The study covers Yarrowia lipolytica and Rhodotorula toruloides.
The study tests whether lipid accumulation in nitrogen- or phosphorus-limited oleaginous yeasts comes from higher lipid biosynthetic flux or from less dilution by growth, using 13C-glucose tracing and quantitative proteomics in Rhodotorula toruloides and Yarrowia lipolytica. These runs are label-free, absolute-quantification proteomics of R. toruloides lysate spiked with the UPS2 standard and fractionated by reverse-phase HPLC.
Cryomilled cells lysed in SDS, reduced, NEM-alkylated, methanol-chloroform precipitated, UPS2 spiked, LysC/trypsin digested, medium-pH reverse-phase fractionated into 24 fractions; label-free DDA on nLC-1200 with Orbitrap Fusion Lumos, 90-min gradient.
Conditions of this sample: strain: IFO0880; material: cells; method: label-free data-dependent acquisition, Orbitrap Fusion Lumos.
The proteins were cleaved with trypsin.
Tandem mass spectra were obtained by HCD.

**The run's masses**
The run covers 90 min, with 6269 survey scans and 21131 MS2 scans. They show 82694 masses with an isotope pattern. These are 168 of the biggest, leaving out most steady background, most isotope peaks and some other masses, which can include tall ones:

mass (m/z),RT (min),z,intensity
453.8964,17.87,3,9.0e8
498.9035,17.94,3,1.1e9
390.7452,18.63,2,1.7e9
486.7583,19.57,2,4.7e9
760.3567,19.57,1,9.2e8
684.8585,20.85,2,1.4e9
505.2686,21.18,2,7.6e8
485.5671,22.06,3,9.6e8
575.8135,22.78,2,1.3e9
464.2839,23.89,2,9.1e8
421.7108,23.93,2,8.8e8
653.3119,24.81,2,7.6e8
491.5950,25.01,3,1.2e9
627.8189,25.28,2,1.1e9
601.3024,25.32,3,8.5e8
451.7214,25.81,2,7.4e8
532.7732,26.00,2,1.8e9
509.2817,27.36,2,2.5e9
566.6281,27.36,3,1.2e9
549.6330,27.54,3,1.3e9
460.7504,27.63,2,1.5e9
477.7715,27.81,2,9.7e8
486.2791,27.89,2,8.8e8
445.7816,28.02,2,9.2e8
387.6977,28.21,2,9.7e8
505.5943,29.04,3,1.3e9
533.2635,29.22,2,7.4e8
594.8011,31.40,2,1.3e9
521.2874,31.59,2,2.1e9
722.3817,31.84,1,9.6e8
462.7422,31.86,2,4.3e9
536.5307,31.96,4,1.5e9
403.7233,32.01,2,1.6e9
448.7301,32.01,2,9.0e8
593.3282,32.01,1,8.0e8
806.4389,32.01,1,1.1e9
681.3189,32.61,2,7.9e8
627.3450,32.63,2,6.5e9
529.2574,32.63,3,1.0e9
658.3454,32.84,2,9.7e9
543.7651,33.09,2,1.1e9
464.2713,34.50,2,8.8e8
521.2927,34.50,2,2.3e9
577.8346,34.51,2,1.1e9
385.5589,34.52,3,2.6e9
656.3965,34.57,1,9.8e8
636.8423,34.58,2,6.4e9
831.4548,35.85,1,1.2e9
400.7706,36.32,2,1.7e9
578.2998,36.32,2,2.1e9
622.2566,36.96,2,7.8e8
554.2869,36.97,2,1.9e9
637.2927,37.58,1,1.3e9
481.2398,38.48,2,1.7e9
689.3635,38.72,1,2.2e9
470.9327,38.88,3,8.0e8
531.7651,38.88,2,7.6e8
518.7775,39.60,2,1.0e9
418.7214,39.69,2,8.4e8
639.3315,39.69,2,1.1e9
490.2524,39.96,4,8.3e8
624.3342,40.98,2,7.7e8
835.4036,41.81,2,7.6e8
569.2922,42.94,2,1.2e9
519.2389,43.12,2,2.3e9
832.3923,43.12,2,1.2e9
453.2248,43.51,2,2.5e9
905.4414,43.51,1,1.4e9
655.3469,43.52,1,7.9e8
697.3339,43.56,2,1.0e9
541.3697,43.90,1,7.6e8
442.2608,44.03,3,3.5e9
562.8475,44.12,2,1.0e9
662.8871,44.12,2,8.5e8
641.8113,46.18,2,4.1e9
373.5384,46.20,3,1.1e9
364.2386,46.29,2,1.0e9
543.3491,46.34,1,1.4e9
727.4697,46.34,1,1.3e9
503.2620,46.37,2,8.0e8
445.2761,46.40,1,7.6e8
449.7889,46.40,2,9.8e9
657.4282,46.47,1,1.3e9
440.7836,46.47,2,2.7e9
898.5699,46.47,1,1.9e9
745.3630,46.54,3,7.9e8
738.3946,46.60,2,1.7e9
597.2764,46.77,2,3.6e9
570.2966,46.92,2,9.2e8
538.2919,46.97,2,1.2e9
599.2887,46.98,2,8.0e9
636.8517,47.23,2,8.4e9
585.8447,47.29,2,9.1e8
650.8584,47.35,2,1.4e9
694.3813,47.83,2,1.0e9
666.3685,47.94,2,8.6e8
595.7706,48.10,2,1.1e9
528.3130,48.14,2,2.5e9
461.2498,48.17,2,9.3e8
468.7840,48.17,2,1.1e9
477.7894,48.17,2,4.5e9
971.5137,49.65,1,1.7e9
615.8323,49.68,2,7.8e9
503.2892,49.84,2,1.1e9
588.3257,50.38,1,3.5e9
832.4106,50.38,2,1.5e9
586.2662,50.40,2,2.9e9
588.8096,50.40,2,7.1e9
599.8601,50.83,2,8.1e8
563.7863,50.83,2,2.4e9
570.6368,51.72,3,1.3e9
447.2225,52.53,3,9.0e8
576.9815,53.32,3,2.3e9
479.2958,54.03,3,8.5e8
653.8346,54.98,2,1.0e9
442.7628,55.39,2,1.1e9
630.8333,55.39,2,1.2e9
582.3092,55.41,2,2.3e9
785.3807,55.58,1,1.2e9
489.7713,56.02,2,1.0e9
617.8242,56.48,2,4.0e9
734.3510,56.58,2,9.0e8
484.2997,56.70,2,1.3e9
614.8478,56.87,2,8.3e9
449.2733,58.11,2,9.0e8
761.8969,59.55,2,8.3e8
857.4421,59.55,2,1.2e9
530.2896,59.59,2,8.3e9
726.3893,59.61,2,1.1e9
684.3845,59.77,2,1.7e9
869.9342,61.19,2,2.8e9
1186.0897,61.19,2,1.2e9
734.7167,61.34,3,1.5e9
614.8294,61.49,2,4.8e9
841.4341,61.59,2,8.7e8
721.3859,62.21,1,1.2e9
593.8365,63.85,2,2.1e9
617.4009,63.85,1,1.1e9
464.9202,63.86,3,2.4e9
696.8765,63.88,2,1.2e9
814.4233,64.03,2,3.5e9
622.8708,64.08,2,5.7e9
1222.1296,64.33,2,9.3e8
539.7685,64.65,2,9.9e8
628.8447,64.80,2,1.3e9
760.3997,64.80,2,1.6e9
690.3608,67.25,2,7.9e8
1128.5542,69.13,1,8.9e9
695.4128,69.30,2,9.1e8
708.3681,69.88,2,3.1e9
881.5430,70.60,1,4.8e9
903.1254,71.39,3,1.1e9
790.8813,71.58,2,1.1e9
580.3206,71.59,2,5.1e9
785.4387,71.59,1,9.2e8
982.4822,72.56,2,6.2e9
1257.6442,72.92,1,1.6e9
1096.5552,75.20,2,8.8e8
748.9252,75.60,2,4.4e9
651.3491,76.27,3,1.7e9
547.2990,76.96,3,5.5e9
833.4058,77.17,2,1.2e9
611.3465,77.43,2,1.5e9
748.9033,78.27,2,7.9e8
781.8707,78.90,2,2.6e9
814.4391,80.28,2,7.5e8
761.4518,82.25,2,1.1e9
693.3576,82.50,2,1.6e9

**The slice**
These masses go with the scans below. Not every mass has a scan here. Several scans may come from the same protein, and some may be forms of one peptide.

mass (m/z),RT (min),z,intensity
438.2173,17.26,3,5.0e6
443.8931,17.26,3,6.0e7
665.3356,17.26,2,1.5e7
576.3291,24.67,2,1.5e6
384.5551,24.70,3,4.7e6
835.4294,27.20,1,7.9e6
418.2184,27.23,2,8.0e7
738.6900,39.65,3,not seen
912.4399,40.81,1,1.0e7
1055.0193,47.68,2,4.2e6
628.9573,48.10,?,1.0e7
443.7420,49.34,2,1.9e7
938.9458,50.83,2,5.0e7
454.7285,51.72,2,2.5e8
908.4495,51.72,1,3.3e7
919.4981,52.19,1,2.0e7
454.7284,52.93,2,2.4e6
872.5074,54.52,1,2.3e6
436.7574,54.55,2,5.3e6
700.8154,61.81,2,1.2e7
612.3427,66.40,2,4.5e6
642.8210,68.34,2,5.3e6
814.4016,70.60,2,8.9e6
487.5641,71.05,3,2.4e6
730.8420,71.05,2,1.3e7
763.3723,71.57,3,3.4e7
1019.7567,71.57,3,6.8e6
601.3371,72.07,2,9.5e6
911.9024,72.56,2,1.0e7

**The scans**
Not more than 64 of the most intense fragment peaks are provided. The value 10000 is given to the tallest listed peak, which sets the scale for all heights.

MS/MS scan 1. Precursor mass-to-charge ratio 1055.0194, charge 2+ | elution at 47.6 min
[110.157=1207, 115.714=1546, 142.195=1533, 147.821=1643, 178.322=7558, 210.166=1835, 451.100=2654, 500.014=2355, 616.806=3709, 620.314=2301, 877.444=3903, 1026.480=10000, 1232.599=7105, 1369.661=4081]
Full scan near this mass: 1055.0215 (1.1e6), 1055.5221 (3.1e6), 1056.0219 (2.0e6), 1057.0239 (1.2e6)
Peak assignments: 1232.599 -> y12, 616.806 -> y12(2+), 1369.661 -> y13 +H, 877.444 -> b8
Call: [Acetyl]-AEPTVTVHPPESPPPGANNR (60%)

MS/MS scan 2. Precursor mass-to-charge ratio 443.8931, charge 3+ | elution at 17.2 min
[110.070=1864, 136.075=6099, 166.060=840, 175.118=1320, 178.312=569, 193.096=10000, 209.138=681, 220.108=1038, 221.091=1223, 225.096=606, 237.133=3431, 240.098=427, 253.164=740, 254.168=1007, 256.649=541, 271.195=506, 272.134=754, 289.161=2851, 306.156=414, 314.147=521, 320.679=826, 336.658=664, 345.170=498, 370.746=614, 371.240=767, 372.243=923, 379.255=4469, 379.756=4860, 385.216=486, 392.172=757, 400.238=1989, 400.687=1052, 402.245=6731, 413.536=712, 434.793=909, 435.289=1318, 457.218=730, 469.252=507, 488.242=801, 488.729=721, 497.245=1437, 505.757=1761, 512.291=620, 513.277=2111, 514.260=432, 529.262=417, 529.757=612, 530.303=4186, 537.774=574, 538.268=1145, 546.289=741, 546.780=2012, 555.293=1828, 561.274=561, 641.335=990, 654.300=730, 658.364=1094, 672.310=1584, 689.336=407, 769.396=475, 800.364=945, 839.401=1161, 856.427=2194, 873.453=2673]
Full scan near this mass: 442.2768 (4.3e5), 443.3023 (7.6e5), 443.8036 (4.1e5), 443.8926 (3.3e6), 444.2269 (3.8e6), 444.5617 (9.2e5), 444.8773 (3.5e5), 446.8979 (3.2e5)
Peak assignments: 175.118 -> y1 +R, 289.161 -> y2 +N, 402.245 -> y3 +L, 530.303 -> y4 +Q, 658.364 -> y5 +Q, 873.453 -> y7 +SQ, 505.757 -> y8(2+) +H, 555.293 -> y9(2+) +V, 221.091 -> b2 +GY, 457.218 -> b4 +VH, 672.310 -> b6 +SQ, 336.658 -> b6(2+), 800.364 -> b7 +Q, 400.687 -> b7(2+), 272.134 -> y2-NH3, 385.216 -> y3-NH3, 512.291 -> y4-H2O, 513.277 -> y4-NH3, 641.335 -> y5-NH3, 769.396 -> y6-NH3, 856.427 -> y7-NH3, 497.245 -> y8-NH3(2+), 546.289 -> y9-H2O(2+), 546.780 -> y9-NH3(2+), 220.108 -> b4-H2O(2+), 654.300 -> b6-H2O, 392.172 -> b7-NH3(2+), 193.096 -> a2, 209.138 -> internal VH-CO, 225.096 -> internal HS, 237.133 -> internal VH, 110.070 -> imm(H), 136.075 -> imm(Y)
Call: GYVHSQQQLNR (99%)

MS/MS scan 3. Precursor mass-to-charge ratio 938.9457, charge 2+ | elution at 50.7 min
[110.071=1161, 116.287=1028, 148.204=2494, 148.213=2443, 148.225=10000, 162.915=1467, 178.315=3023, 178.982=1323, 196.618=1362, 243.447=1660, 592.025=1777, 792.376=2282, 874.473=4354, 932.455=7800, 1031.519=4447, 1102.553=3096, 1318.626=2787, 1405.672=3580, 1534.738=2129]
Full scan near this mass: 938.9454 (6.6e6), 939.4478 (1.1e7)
Peak assignments: 932.455 -> y8, 1031.519 -> y9 +V, 1102.553 -> y10 +A, 1318.626 -> y12 +TD, 1405.672 -> y13 +S, 1534.738 -> y14 +E
Call: TLQESTDAVANSLDEQR (90%)

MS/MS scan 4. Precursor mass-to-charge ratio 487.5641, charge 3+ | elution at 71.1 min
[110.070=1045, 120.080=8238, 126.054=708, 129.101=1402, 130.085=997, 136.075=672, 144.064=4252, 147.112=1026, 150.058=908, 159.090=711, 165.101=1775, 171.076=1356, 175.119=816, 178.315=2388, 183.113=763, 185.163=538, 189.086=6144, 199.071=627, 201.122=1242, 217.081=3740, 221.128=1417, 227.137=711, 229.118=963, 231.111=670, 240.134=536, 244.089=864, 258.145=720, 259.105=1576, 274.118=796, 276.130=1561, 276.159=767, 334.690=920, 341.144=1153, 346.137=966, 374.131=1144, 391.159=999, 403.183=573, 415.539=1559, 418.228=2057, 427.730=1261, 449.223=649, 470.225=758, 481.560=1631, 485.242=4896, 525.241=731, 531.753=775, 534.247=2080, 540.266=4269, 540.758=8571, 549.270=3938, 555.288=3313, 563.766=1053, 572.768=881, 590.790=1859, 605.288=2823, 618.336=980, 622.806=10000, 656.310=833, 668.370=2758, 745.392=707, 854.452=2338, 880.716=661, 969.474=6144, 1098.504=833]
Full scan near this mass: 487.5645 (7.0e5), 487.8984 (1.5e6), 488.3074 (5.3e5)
Peak assignments: 147.112 -> y1 +K, 276.159 -> y2 +E, 418.228 -> y4 +AA, 555.288 -> y5 +H, 668.370 -> y6 +L, 334.690 -> y6(2+), 854.452 -> y7 +W, 427.730 -> y7(2+), 969.474 -> y8 +D, 485.242 -> y8(2+), 549.270 -> y9(2+) +Q, 622.806 -> y10(2+) +F, 415.539 -> y10(3+), 449.223 -> y11(3+) +T, 217.081 -> b2 +DT, 129.101 -> y1-H2O, 130.085 -> y1-NH3, 258.145 -> y2-H2O, 540.266 -> y9-H2O(2+), 540.758 -> y9-NH3(2+), 199.071 -> b2-H2O, 346.137 -> b3-H2O, 189.086 -> a2, 481.560 -> prec-H2O(3+), 391.159 -> internal FQD, 110.070 -> imm(H), 120.080 -> imm(F), 159.090 -> imm(W)
Call: DTFQDWLHAAEK (99%)

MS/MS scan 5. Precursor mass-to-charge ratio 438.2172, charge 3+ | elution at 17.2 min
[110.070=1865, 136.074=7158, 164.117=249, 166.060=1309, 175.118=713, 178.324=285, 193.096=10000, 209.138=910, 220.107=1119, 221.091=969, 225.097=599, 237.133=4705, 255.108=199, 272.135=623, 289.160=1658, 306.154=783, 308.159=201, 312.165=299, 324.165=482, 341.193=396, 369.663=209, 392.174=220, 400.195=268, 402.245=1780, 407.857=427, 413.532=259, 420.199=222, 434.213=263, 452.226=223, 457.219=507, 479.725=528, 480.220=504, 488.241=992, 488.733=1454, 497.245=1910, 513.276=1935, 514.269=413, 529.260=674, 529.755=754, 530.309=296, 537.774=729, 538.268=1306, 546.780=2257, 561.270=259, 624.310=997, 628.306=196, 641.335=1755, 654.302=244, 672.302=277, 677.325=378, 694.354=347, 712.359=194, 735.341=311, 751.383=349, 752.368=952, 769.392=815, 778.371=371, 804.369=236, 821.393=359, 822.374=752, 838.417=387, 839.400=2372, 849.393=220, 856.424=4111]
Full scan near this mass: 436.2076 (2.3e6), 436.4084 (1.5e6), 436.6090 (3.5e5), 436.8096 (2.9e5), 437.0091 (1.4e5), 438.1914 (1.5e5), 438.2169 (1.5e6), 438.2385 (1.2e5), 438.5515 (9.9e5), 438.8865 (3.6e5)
Against scan 2, this peptide measures about 17.03 Da lighter. Recurring here: scan 2's b2, b4, b6, y1, y2, y3 and y4. Moved by the same mass, divided by the ion's charge: scan 2's b7(2+) to 392.174, y5 to 641.335, y7 to 856.424, y8(2+) to 497.245, y9(2+) to 546.780.
Peak assignments: 175.118 -> y1 +R, 289.160 -> y2 +N, 402.245 -> y3 +L, 530.309 -> y4 +Q, 641.335 -> y5 +Q[Ammonia-loss], 769.392 -> y6 +Q, 856.424 -> y7 +S, 497.245 -> y8(2+) +H, 546.780 -> y9(2+) +V, 628.306 -> y10(2+) +Y, 221.091 -> b2 +GY, 457.219 -> b4 +VH, 672.302 -> b6 +SQ, 392.174 -> b7(2+) +Q[Ammonia-loss], 272.135 -> y2-NH3, 513.276 -> y4-NH3, 624.310 -> y5-NH3, 752.368 -> y6-NH3, 838.417 -> y7-H2O, 839.400 -> y7-NH3, 420.199 -> y7-NH3(2+), 488.241 -> y8-H2O(2+), 488.733 -> y8-NH3(2+), 537.774 -> y9-H2O(2+), 538.268 -> y9-NH3(2+), 220.107 -> b4-H2O(2+), 654.302 -> b6-H2O, 193.096 -> a2, 209.138 -> internal VH-CO, 225.097 -> internal HS, 237.133 -> internal VH, 306.154 -> internal VHS-H2O, 324.165 -> internal VHS, 400.195 -> internal YVH, 452.226 -> internal VHSQ, 110.070 -> imm(H), 136.074 -> imm(Y)
Call: GYVHSQQ[Ammonia-loss]QLNR (65%); else GYVHSQQQ[Ammonia-loss]LNR (10%)

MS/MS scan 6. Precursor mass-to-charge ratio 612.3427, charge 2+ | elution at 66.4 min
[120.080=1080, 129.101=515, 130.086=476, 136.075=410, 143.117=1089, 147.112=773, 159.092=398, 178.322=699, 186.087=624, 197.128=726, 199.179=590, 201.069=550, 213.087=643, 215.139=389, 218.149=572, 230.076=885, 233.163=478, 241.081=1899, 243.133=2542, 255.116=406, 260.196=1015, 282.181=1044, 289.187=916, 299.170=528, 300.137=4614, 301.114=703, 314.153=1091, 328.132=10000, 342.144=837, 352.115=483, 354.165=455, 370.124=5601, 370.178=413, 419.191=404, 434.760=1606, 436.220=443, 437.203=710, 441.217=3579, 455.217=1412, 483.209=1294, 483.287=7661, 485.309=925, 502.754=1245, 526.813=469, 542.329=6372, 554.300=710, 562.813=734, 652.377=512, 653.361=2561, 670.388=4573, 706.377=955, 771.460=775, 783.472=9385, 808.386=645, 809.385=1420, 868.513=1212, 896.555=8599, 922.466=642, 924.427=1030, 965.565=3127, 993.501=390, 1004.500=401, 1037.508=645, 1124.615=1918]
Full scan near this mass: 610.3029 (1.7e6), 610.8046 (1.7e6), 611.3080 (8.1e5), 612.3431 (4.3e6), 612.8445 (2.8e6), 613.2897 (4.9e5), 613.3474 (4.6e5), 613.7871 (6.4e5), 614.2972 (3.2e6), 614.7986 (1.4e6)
Peak assignments: 147.112 -> y1 +K, 218.149 -> y2 +A, 289.187 -> y3 +A, 485.309 -> y5 +PV, 542.329 -> y6 +G, 670.388 -> y7 +Q, 783.472 -> y8 +L, 896.555 -> y9 +I, 1124.615 -> y10 +C[Nethylmaleimide], 562.813 -> y10(2+), 328.132 -> b2 +VC[Nethylmaleimide], 441.217 -> b3 +I, 554.300 -> b4 +L, 129.101 -> y1-H2O, 130.086 -> y1-NH3, 653.361 -> y7-NH3, 300.137 -> a2, 186.087 -> internal QG, 197.128 -> internal PV, 299.170 -> internal LQG
Call: VC[Nethylmaleimide]ILQGPVAAK (99%)

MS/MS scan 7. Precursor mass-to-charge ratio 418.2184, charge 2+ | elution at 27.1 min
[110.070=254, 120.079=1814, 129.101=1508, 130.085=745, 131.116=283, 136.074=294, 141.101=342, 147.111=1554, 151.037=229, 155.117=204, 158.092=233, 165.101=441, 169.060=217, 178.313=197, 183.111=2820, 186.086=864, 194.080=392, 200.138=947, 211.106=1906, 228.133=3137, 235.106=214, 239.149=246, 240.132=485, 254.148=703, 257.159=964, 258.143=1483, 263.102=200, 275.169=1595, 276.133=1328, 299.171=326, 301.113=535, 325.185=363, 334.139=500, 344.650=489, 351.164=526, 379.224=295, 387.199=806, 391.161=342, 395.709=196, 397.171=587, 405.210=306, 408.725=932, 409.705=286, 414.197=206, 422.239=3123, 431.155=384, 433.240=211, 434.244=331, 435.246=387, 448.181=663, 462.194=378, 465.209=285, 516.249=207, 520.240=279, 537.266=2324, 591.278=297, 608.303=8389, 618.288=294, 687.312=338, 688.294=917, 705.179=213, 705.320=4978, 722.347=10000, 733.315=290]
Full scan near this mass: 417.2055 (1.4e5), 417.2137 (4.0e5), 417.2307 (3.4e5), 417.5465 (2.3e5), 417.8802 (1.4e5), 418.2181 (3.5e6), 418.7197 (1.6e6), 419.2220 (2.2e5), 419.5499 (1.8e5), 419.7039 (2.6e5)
Peak assignments: 147.111 -> y1 +K, 275.169 -> y2 +Q, 422.239 -> y3 +F, 537.266 -> y4 +D, 608.303 -> y5 +A, 722.347 -> y6 +N, 228.133 -> b2 +LN, 299.171 -> b3 +A, 414.197 -> b4 +D, 129.101 -> y1-H2O, 130.085 -> y1-NH3, 257.159 -> y2-H2O, 258.143 -> y2-NH3, 405.210 -> y3-NH3, 520.240 -> y4-NH3, 591.278 -> y5-NH3, 705.320 -> y6-NH3, 211.106 -> b2-NH3, 397.171 -> b4-NH3, 200.138 -> a2, 409.705 -> prec-NH3(2+), 158.092 -> internal NA-CO, 186.086 -> internal NA, 235.106 -> internal DF-CO, 263.102 -> internal DF, 276.133 -> internal FQ, 301.113 -> internal NAD, 334.139 -> internal ADF, 391.161 -> internal DFQ, 448.181 -> internal NADF, 462.194 -> internal ADFQ, 120.079 -> imm(F)
Call: LNADFQK (99%)

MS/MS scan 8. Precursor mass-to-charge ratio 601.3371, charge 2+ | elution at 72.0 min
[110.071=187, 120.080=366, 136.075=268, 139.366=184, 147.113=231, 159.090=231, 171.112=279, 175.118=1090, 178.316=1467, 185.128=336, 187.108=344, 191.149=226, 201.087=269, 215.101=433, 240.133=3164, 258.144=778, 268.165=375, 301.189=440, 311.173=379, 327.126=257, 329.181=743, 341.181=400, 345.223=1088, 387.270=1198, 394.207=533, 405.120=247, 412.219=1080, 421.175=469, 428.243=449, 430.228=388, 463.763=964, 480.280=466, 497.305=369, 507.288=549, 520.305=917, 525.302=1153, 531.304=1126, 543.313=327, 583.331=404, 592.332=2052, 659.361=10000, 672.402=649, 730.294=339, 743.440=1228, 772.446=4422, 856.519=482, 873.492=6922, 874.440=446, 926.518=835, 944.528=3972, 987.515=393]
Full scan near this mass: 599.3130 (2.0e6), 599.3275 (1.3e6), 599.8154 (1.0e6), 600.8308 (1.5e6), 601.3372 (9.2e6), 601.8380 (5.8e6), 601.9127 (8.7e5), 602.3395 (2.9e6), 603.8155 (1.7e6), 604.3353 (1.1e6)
Peak assignments: 175.118 -> y1 +R, 345.223 -> y3 +GI, 531.304 -> y4 +W, 659.361 -> y6 +GA, 772.446 -> y7 +L, 873.492 -> y8 +T, 944.528 -> y9 +A, 258.144 -> b3 +GSL, 329.181 -> b4 +A, 430.228 -> b5 +T, 543.313 -> b6 +L, 428.243 -> y8-H2O(2+), 926.518 -> y9-H2O, 463.763 -> y9-H2O(2+), 520.305 -> y10-H2O(2+), 240.133 -> b3-H2O, 311.173 -> b4-H2O, 412.219 -> b5-H2O, 525.302 -> b6-H2O, 301.189 -> a4, 592.332 -> prec-H2O(2+), 171.112 -> internal LG, 185.128 -> internal LA, 159.090 -> imm(W)
Call: GSLATLGAWGIR (99%)

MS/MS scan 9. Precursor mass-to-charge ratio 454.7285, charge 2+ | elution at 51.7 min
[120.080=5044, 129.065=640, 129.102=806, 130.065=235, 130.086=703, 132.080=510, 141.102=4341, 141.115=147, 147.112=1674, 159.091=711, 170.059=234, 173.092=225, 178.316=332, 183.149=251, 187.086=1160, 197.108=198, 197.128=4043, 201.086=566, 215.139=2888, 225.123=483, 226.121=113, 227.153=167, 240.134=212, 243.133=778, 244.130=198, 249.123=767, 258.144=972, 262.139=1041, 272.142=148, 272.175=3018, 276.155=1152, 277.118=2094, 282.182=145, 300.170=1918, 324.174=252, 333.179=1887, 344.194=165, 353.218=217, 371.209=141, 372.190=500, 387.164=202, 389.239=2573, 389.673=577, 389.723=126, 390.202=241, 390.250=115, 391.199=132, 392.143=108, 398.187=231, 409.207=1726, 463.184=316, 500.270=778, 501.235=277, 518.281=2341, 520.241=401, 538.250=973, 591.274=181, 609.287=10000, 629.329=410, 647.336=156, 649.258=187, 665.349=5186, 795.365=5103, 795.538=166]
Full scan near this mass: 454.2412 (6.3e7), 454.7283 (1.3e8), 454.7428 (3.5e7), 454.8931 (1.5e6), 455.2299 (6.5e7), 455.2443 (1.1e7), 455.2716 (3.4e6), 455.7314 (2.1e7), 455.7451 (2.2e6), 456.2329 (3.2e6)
Peak assignments: 147.112 -> y1 +K, 262.139 -> y2 +D, 409.207 -> y3 +F, 538.250 -> y4 +E, 609.287 -> y5 +A, 795.365 -> y6 +W, 398.187 -> y6(2+), 300.170 -> b2 +LW, 371.209 -> b3 +A, 129.102 -> y1-H2O, 130.086 -> y1-NH3, 244.130 -> y2-H2O, 391.199 -> y3-H2O, 520.241 -> y4-H2O, 591.274 -> y5-H2O, 389.673 -> y6-NH3(2+), 272.175 -> a2, 173.092 -> internal AE-CO, 201.086 -> internal AE, 249.123 -> internal EF-CO, 277.118 -> internal EF, 387.164 -> internal WAE, 392.143 -> internal EFD, 463.184 -> internal AEFD, 120.080 -> imm(F), 159.091 -> imm(W)
Call: LWAEFDK (99%)
Another precursor seems to contribute: EIFELEK [z=2] - 243.133 -> b2, 276.155 -> y2, 389.239 -> y3, 390.202 -> b3, 518.281 -> y4, 665.349 -> y5

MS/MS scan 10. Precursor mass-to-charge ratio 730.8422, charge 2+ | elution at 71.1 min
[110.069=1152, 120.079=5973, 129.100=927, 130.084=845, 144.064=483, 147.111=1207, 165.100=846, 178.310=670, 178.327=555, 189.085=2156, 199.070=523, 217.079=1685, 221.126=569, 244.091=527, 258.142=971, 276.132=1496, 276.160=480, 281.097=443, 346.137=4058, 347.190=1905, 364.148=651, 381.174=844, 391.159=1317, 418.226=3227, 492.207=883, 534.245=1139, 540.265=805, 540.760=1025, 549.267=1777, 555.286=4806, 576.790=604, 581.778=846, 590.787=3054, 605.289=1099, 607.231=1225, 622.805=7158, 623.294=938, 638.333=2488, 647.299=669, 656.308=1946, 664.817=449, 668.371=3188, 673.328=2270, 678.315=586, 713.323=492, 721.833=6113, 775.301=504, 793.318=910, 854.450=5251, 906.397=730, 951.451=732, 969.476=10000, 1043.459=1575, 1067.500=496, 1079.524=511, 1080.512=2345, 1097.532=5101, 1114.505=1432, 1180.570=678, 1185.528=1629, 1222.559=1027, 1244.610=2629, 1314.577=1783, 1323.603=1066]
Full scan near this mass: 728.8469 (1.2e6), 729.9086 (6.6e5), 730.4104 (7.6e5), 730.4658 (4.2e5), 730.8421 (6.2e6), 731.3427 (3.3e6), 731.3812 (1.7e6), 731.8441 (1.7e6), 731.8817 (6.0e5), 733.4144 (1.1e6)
The same neutral mass as scan 4, in a different charge state and at about the same time. Recurring here: scan 4's y2, y4, y5, y6, y7, y8, y9(2+) and y10(2+).
Peak assignments: 147.111 -> y1 +K, 276.160 -> y2 +E, 347.190 -> y3 +A, 418.226 -> y4 +A, 555.286 -> y5 +H, 668.371 -> y6 +L, 854.450 -> y7 +W, 969.476 -> y8 +D, 1097.532 -> y9 +Q, 549.267 -> y9(2+), 1244.610 -> y10 +F, 622.805 -> y10(2+), 673.328 -> y11(2+) +T, 217.079 -> b2 +DT, 364.148 -> b3 +F, 492.207 -> b4 +Q, 607.231 -> b5 +D, 793.318 -> b6 +W, 906.397 -> b7 +L, 1043.459 -> b8 +H, 1114.505 -> b9 +A, 1185.528 -> b10 +A, 1314.577 -> b11 +E, 129.100 -> y1-H2O, 130.084 -> y1-NH3, 258.142 -> y2-H2O, 951.451 -> y8-H2O, 1079.524 -> y9-H2O, 1080.512 -> y9-NH3, 540.265 -> y9-H2O(2+), 540.760 -> y9-NH3(2+), 664.817 -> y11-NH3(2+), 199.070 -> b2-H2O, 346.137 -> b3-H2O, 775.301 -> b6-H2O, 189.085 -> a2, 721.833 -> prec-H2O(2+), 244.091 -> internal QD, 276.132 -> internal FQ, 391.159 -> internal FQD, 110.069 -> imm(H), 120.079 -> imm(F)
Call: DTFQDWLHAAEK (99%)

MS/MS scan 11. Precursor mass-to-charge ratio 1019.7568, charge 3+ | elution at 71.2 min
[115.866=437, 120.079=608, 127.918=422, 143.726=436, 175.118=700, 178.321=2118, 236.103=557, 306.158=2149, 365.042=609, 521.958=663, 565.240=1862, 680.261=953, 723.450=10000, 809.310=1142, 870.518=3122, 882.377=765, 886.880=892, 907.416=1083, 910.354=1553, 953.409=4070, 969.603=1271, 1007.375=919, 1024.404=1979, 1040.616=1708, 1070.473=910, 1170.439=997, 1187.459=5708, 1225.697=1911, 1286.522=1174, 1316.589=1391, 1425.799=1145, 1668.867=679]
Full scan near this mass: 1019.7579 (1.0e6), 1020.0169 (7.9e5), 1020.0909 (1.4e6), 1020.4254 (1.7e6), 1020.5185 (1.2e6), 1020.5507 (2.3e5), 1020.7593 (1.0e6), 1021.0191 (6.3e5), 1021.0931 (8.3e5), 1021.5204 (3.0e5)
Peak assignments: 175.118 -> y1 +R, 306.158 -> y2 +M, 565.240 -> y5 +GSD, 680.261 -> y6 +D, 809.310 -> y7 +E, 910.354 -> y8 +T, 1024.404 -> y9 +N, 1187.459 -> y10 +Y, 1286.522 -> y11 +V, 882.377 -> b8, 953.409 -> b9 +A, 1007.375 -> y9-NH3, 1170.439 -> y10-NH3, 120.079 -> imm(F)
Call: SAEEAAHWAPSSFTC[Nethylmaleimide]AVYNTEDGSDMR (90%)

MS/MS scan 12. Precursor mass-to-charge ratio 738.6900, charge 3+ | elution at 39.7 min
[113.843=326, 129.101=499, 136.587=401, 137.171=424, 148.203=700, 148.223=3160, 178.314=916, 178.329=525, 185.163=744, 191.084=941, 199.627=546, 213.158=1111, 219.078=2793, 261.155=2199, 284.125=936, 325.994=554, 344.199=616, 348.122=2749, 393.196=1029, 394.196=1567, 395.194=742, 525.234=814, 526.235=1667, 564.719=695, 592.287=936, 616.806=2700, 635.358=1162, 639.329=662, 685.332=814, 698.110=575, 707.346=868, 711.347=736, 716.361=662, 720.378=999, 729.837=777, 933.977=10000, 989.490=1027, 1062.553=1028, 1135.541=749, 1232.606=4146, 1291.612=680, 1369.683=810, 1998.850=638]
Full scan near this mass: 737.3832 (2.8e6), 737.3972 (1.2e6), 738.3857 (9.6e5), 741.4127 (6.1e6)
Peak assignments: 1135.541 -> y11, 1232.606 -> y12 +P, 616.806 -> y12(2+), 1369.683 -> y13 +H, 685.332 -> y13(2+), 933.977 -> y18(2+), 219.078 -> b2 +M[Oxidation]A, 348.122 -> b3 +E, 989.490 -> y19-H2O(2+), 284.125 -> b3-CH4SO, 191.084 -> a2
Call: M[Oxidation]AEPTVTVHPPESPPPGANNR (90%)

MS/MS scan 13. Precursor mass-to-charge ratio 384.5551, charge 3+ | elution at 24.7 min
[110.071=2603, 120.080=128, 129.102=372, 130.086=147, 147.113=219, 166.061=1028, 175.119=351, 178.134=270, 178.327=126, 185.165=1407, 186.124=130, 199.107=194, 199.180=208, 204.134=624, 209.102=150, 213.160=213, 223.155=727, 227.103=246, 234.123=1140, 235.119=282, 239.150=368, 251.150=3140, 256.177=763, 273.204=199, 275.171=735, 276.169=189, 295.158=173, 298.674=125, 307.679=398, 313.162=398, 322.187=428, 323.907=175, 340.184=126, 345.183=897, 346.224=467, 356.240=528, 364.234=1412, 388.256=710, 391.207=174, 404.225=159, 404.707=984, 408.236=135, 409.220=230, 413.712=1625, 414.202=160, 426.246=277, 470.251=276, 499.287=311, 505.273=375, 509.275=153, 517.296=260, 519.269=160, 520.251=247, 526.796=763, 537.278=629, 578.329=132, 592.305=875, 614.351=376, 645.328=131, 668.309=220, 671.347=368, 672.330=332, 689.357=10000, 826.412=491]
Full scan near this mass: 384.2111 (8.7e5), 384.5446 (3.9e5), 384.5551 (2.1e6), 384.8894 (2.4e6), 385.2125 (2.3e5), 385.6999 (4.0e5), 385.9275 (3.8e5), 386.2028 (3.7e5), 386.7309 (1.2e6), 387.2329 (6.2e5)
Peak assignments: 175.119 -> y1 +R, 276.169 -> y2 +T, 404.225 -> y3 +Q, 505.273 -> y4 +T, 592.305 -> y5 +S, 689.357 -> y6 +P, 345.183 -> y6(2+), 826.412 -> y7 +H, 413.712 -> y7(2+), 470.251 -> y8(2+) +L, 526.796 -> y9(2+) +L, 213.160 -> b2 +VL, 671.347 -> y6-H2O, 672.330 -> y6-NH3, 404.707 -> y7-H2O(2+), 185.165 -> a2, 223.155 -> internal LH-CO, 235.119 -> internal HP, 251.150 -> internal LH, 364.234 -> internal LLH, 110.071 -> imm(H)
Call: VLLHPSTQTR (99%)

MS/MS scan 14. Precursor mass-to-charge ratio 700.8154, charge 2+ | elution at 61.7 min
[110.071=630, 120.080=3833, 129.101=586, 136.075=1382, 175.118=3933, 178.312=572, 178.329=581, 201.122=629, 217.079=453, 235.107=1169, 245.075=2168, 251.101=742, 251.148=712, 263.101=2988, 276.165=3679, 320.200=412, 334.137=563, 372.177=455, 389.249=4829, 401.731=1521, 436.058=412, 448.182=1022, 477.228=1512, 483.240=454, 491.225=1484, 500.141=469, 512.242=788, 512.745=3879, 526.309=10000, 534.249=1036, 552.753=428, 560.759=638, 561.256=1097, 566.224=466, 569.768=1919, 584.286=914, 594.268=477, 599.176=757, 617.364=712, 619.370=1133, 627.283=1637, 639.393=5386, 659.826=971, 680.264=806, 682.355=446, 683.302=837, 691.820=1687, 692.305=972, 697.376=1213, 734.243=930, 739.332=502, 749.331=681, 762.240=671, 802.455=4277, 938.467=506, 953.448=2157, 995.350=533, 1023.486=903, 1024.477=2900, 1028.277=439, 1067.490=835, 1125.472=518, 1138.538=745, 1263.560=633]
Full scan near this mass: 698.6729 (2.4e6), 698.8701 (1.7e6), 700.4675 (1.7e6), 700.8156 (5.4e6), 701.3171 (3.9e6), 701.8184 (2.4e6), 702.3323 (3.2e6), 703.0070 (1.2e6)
Peak assignments: 175.118 -> y1 +R, 276.165 -> y2 +T, 389.249 -> y3 +L, 526.309 -> y4 +H, 639.393 -> y5 +I, 320.200 -> y5(2+), 802.455 -> y6 +Y, 401.731 -> y6(2+), 953.448 -> y7 +C[Trioxidation], 477.228 -> y7(2+), 1067.490 -> y8 +N, 534.249 -> y8(2+), 1138.538 -> y9 +A, 569.768 -> y9(2+), 627.283 -> y10(2+) +D, 263.101 -> b2 +FD, 334.137 -> b3 +A, 448.182 -> b4 +N, 599.176 -> b5 +C[Trioxidation], 762.240 -> b6 +Y, 1125.472 -> b9 +IHL, 560.759 -> y9-H2O(2+), 561.256 -> y9-NH3(2+), 995.350 -> b8-NH3, 235.107 -> a2, 734.243 -> a6, 692.305 -> prec-NH3(2+), 251.148 -> internal IH, 500.141 -> internal ANC[Trioxidation]Y, 110.071 -> imm(H), 120.080 -> imm(F), 136.075 -> imm(Y)
Call: FDANC[Trioxidation]YIHLTR (90%)

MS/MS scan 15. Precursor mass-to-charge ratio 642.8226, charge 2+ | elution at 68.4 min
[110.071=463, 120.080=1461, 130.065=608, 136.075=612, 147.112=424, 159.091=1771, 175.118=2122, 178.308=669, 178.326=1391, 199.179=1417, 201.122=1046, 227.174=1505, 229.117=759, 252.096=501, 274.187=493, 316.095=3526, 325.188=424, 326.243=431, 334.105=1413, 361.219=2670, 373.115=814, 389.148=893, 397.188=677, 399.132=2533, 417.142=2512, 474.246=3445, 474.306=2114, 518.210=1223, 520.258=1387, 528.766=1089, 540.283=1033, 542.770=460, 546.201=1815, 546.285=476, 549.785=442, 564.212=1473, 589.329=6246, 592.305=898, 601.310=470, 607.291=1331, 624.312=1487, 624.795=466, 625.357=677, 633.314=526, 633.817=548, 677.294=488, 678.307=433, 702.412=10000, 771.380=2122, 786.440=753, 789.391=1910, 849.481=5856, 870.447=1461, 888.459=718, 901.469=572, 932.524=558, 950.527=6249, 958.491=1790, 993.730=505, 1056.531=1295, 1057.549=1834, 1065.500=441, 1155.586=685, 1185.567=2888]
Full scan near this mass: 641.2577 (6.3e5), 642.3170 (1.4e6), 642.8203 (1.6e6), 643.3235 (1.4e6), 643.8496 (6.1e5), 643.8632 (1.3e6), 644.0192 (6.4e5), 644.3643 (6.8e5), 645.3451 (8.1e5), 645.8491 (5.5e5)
Peak assignments: none made
Call: unassigned
A peptide near this m/z would explain some peaks: EGM[Oxidation]TFLDLSVR [z=2] - 175.118 -> y1, 274.187 -> y2, 334.105 -> b3, 361.219 -> y3, 474.306 -> y4, 589.329 -> y5, 702.412 -> y6, 849.481 -> y7, 950.527 -> y8

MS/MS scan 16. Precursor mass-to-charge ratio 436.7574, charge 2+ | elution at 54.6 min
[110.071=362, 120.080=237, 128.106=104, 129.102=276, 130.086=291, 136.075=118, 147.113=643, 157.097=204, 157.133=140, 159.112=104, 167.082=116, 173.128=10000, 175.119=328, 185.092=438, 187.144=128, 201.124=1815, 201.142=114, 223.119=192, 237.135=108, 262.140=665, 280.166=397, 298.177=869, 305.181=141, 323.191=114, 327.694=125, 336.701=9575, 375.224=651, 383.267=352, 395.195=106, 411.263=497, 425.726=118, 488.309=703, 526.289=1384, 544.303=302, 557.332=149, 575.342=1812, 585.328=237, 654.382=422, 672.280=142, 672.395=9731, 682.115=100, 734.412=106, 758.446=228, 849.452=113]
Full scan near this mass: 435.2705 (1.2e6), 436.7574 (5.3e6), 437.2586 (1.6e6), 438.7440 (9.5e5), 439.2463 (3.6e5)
Peak assignments: 147.113 -> y1 +K, 262.140 -> y2 +D, 375.224 -> y3 +L, 488.309 -> y4 +L, 575.342 -> y5 +S, 672.395 -> y6 +P, 336.701 -> y6(2+), 201.124 -> b2 +SL, 298.177 -> b3 +P, 129.102 -> y1-H2O, 130.086 -> y1-NH3, 557.332 -> y5-H2O, 654.382 -> y6-H2O, 327.694 -> y6-H2O(2+), 280.166 -> b3-H2O, 173.128 -> a2, 157.097 -> internal PS-CO, 167.082 -> internal PS-H2O, 185.092 -> internal PS, 411.263 -> internal LPSL, 526.289 -> internal PSLLD
Call: SLPSLLDK (95%)

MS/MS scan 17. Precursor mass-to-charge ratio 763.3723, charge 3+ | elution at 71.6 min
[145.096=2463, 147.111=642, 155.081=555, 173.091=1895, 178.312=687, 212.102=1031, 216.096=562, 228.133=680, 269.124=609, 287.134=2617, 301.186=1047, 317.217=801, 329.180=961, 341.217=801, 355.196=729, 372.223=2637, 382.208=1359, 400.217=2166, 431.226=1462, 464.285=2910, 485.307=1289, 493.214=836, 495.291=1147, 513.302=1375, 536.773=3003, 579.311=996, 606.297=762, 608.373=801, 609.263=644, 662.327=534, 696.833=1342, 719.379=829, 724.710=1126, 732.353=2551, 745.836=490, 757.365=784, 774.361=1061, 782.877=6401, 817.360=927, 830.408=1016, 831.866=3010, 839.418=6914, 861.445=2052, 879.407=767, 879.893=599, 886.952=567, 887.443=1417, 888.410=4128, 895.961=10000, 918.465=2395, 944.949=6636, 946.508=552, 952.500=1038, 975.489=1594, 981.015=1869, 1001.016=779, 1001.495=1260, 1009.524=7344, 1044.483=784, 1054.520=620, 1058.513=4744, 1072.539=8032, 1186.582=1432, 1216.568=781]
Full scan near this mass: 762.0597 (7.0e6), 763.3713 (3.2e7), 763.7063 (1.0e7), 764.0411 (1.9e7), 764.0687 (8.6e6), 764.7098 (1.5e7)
Peak assignments: none made
Call: unknown

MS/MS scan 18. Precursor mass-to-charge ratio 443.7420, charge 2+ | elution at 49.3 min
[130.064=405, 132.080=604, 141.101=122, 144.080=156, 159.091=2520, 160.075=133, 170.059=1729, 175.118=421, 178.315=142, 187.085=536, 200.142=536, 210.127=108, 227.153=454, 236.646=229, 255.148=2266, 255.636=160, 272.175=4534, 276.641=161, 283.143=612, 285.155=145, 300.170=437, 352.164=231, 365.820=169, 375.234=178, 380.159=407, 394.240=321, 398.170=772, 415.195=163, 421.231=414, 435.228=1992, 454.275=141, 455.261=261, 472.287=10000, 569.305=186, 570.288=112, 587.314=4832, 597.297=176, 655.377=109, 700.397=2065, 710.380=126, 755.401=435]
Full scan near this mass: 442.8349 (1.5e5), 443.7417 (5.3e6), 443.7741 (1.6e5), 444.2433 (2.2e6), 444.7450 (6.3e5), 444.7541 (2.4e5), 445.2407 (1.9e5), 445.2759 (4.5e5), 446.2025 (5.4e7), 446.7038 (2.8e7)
Peak assignments: 175.118 -> y1 +R, 375.234 -> y3 +SL, 472.287 -> y4 +P, 236.646 -> y4(2+), 587.314 -> y5 +D, 700.397 -> y6 +I, 300.170 -> b2 +WI, 415.195 -> b3 +D, 454.275 -> y4-H2O, 455.261 -> y4-NH3, 569.305 -> y5-H2O, 570.288 -> y5-NH3, 285.155 -> y5-H2O(2+), 272.175 -> a2, 435.228 -> prec-NH3(2+), 159.091 -> imm(W)
Call: WIDPSLR (99%)

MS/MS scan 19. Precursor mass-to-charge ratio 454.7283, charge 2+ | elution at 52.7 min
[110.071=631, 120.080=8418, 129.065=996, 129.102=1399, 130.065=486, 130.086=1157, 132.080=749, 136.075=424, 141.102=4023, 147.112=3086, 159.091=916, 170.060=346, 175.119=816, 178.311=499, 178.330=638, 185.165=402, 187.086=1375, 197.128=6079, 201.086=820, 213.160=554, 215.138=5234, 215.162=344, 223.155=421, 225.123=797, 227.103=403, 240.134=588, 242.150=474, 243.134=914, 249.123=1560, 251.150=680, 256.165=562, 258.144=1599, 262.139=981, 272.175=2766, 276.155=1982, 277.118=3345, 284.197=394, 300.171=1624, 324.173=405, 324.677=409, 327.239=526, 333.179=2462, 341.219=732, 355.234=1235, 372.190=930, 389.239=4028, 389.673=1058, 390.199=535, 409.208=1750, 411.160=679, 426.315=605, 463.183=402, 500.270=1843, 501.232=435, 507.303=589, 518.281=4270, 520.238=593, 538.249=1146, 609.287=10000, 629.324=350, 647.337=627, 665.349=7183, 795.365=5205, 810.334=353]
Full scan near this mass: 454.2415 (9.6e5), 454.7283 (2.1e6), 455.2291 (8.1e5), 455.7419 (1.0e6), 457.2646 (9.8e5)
The same precursor as scan 9. The peaks in common include that scan's b2, y1, y2, y3, y4, y5 and y6.
Peak assignments: 147.112 -> y1 +K, 262.139 -> y2 +D, 409.208 -> y3 +F, 538.249 -> y4 +E, 609.287 -> y5 +A, 795.365 -> y6 +W, 300.171 -> b2 +LW, 129.102 -> y1-H2O, 130.086 -> y1-NH3, 520.238 -> y4-H2O, 389.673 -> y6-NH3(2+), 272.175 -> a2, 463.183 -> internal AEFD, 120.080 -> imm(F), 159.091 -> imm(W)
Call: LWAEFDK (99%)

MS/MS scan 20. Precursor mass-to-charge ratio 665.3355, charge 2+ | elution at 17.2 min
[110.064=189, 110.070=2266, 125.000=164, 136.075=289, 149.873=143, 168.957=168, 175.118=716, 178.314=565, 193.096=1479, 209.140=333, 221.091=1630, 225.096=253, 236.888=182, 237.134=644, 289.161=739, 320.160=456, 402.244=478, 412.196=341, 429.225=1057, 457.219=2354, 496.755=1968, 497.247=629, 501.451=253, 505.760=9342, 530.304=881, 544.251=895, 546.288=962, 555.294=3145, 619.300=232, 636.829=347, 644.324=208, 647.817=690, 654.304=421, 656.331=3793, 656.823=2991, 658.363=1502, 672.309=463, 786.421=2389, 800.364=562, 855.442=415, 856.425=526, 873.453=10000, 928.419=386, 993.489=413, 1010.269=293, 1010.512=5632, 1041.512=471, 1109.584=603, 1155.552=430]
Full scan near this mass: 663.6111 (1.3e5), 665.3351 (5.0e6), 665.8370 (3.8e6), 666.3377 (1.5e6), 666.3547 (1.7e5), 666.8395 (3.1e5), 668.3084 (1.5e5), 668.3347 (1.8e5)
The same neutral mass as scan 2, at another charge and at about the same time. The peaks in common include scan 2's y1, y2, y3, y4, y5, y7, y8(2+) and y9(2+).
Peak assignments: 175.118 -> y1 +R, 289.161 -> y2 +N, 402.244 -> y3 +L, 530.304 -> y4 +Q, 658.363 -> y5 +Q, 786.421 -> y6 +Q, 873.453 -> y7 +S, 1010.512 -> y8 +H, 505.760 -> y8(2+), 1109.584 -> y9 +V, 555.294 -> y9(2+), 636.829 -> y10(2+) +Y, 221.091 -> b2 +GY, 320.160 -> b3 +V, 457.219 -> b4 +H, 544.251 -> b5 +S, 672.309 -> b6 +Q, 800.364 -> b7 +Q, 928.419 -> b8 +Q, 1041.512 -> b9 +L, 1155.552 -> b10 +N, 855.442 -> y7-H2O, 856.425 -> y7-NH3, 993.489 -> y8-NH3, 496.755 -> y8-H2O(2+), 497.247 -> y8-NH3(2+), 546.288 -> y9-H2O(2+), 654.304 -> b6-H2O, 193.096 -> a2, 429.225 -> a4, 656.331 -> prec-H2O(2+), 656.823 -> prec-NH3(2+), 209.140 -> internal VH-CO, 225.096 -> internal HS, 237.134 -> internal VH, 110.070 -> imm(H), 136.075 -> imm(Y)
Call: GYVHSQQQLNR (99%)

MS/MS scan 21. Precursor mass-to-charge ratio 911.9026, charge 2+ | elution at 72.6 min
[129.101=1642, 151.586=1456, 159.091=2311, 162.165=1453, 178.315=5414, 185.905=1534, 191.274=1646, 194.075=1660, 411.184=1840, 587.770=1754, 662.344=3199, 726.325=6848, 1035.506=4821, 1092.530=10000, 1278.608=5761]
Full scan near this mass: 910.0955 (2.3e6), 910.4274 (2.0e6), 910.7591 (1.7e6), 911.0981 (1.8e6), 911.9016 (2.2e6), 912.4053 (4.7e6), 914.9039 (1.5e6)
Peak assignments: 662.344 -> y6, 1035.506 -> y9 +PEF, 1092.530 -> y10 +G, 1278.608 -> y11 +W, 159.091 -> imm(W)
Call: EDGGWWGPEFPSTTTR (90%)

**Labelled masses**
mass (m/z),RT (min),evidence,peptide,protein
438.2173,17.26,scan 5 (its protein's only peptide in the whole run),GYVHSQQ[Ammonia-loss]QLNR (uncertain),"Acyl-protein thioesterase 1 (A0A2T0A0C7), if the peptide is right (rests on one peptide)"
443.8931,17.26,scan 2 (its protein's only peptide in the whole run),GYVHSQQQLNR,Acyl-protein thioesterase 1 (A0A2T0A0C7) (rests on one peptide)
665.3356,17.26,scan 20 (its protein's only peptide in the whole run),GYVHSQQQLNR,Acyl-protein thioesterase 1 (A0A2T0A0C7) (rests on one peptide)
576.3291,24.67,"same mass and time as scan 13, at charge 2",VLLHPSTQTR,BY PROTMAP: gi|342319354|gb|EGU11303.1| Fatty acid synthase [Rhodotorula glutinis ATCC 204091] (A0A0K3C7H0)
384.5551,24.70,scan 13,VLLHPSTQTR,BY PROTMAP: gi|342319354|gb|EGU11303.1| Fatty acid synthase [Rhodotorula glutinis ATCC 204091] (A0A0K3C7H0)
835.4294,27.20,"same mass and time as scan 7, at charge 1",LNADFQK,BY PROTMAP: gi|342319354|gb|EGU11303.1| Fatty acid synthase [Rhodotorula glutinis ATCC 204091] (A0A0K3C7H0)
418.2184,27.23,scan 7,LNADFQK,BY PROTMAP: gi|342319354|gb|EGU11303.1| Fatty acid synthase [Rhodotorula glutinis ATCC 204091] (A0A0K3C7H0)
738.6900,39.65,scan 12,M[Oxidation]AEPTVTVHPPESPPPGANNR,Alpha/Beta hydrolase fold (A0A2T0AGH7)
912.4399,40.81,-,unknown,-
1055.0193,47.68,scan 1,[Acetyl]-AEPTVTVHPPESPPPGANNR (uncertain),"Alpha/Beta hydrolase fold (A0A2T0AGH7), if the peptide is right"
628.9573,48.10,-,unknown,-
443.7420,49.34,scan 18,WIDPSLR,BY PROTMAP: gi|342319354|gb|EGU11303.1| Fatty acid synthase [Rhodotorula glutinis ATCC 204091] (A0A0K3C7H0)
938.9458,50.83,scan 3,TLQESTDAVANSLDEQR,Peroxisomal membrane protein PEX14 (A0A0K3CLI4)
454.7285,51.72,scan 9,LWAEFDK,BY PROTMAP: gi|342319354|gb|EGU11303.1| Fatty acid synthase [Rhodotorula glutinis ATCC 204091] (A0A0K3C7H0)
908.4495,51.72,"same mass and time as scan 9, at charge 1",LWAEFDK,BY PROTMAP: gi|342319354|gb|EGU11303.1| Fatty acid synthase [Rhodotorula glutinis ATCC 204091] (A0A0K3C7H0)
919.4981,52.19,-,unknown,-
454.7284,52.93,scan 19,LWAEFDK,BY PROTMAP: gi|342319354|gb|EGU11303.1| Fatty acid synthase [Rhodotorula glutinis ATCC 204091] (A0A0K3C7H0)
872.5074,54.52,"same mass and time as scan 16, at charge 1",SLPSLLDK,Peroxisomal membrane protein PEX14 (A0A0K3CLI4)
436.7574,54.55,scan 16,SLPSLLDK,Peroxisomal membrane protein PEX14 (A0A0K3CLI4)
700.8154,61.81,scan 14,FDANC[Trioxidation]YIHLTR,Alpha/Beta hydrolase fold (A0A2T0AGH7)
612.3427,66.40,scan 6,VC[Nethylmaleimide]ILQGPVAAK,BY PROTMAP: gi|342319354|gb|EGU11303.1| Fatty acid synthase [Rhodotorula glutinis ATCC 204091] (A0A0K3C7H0)
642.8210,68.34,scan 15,unknown,-
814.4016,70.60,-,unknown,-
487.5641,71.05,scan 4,DTFQDWLHAAEK,BY PROTMAP: gi|342319354|gb|EGU11303.1| Fatty acid synthase [Rhodotorula glutinis ATCC 204091] (A0A0K3C7H0)
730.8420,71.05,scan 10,DTFQDWLHAAEK,BY PROTMAP: gi|342319354|gb|EGU11303.1| Fatty acid synthase [Rhodotorula glutinis ATCC 204091] (A0A0K3C7H0)
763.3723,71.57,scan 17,unknown,-
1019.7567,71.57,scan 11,SAEEAAHWAPSSFTC[Nethylmaleimide]AVYNTEDGSDMR,BY PROTMAP: gi|342319354|gb|EGU11303.1| Fatty acid synthase [Rhodotorula glutinis ATCC 204091] (A0A0K3C7H0)
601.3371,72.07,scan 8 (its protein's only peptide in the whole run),GSLATLGAWGIR,BY PROTMAP: gi|342319964|gb|EGU11909.1| Sly41p [Rhodotorula glutinis ATCC 204091] (A0A0K3CIZ3) (rests on one peptide)
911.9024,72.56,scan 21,EDGGWWGPEFPSTTTR,Alpha/Beta hydrolase fold (A0A2T0AGH7)

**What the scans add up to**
- Scans 3 and 16: 2 peptides of Peroxisomal membrane protein PEX14 (FGENESH: predicted gene_13.215, A0A0K3CLI4). These scans cover residues 1514-1530 and 1571-1578 of its 1726 residues.
- Scans 4, 6, 7, 9, 10, 11, 13, 18 and 19: 7 peptides of BY PROTMAP: gi|342319354|gb|EGU11303.1| Fatty acid synthase [Rhodotorula glutinis ATCC 204091] (FGENESH: predicted gene_1.266, A0A0K3C7H0). These scans cover residues 61-70, 90-101, 526-552, 949-955, 980-986, 1024-1030 and 1141-1151 of its 1302 residues.
- Scans 12, 14 and 21: 3 peptides of Alpha/Beta hydrolase fold (AAT19DRAFT_12513, A0A2T0AGH7). These scans cover residues 2-22, 123-138 and 358-368 of its 494 residues. Scan 1 may belong here too.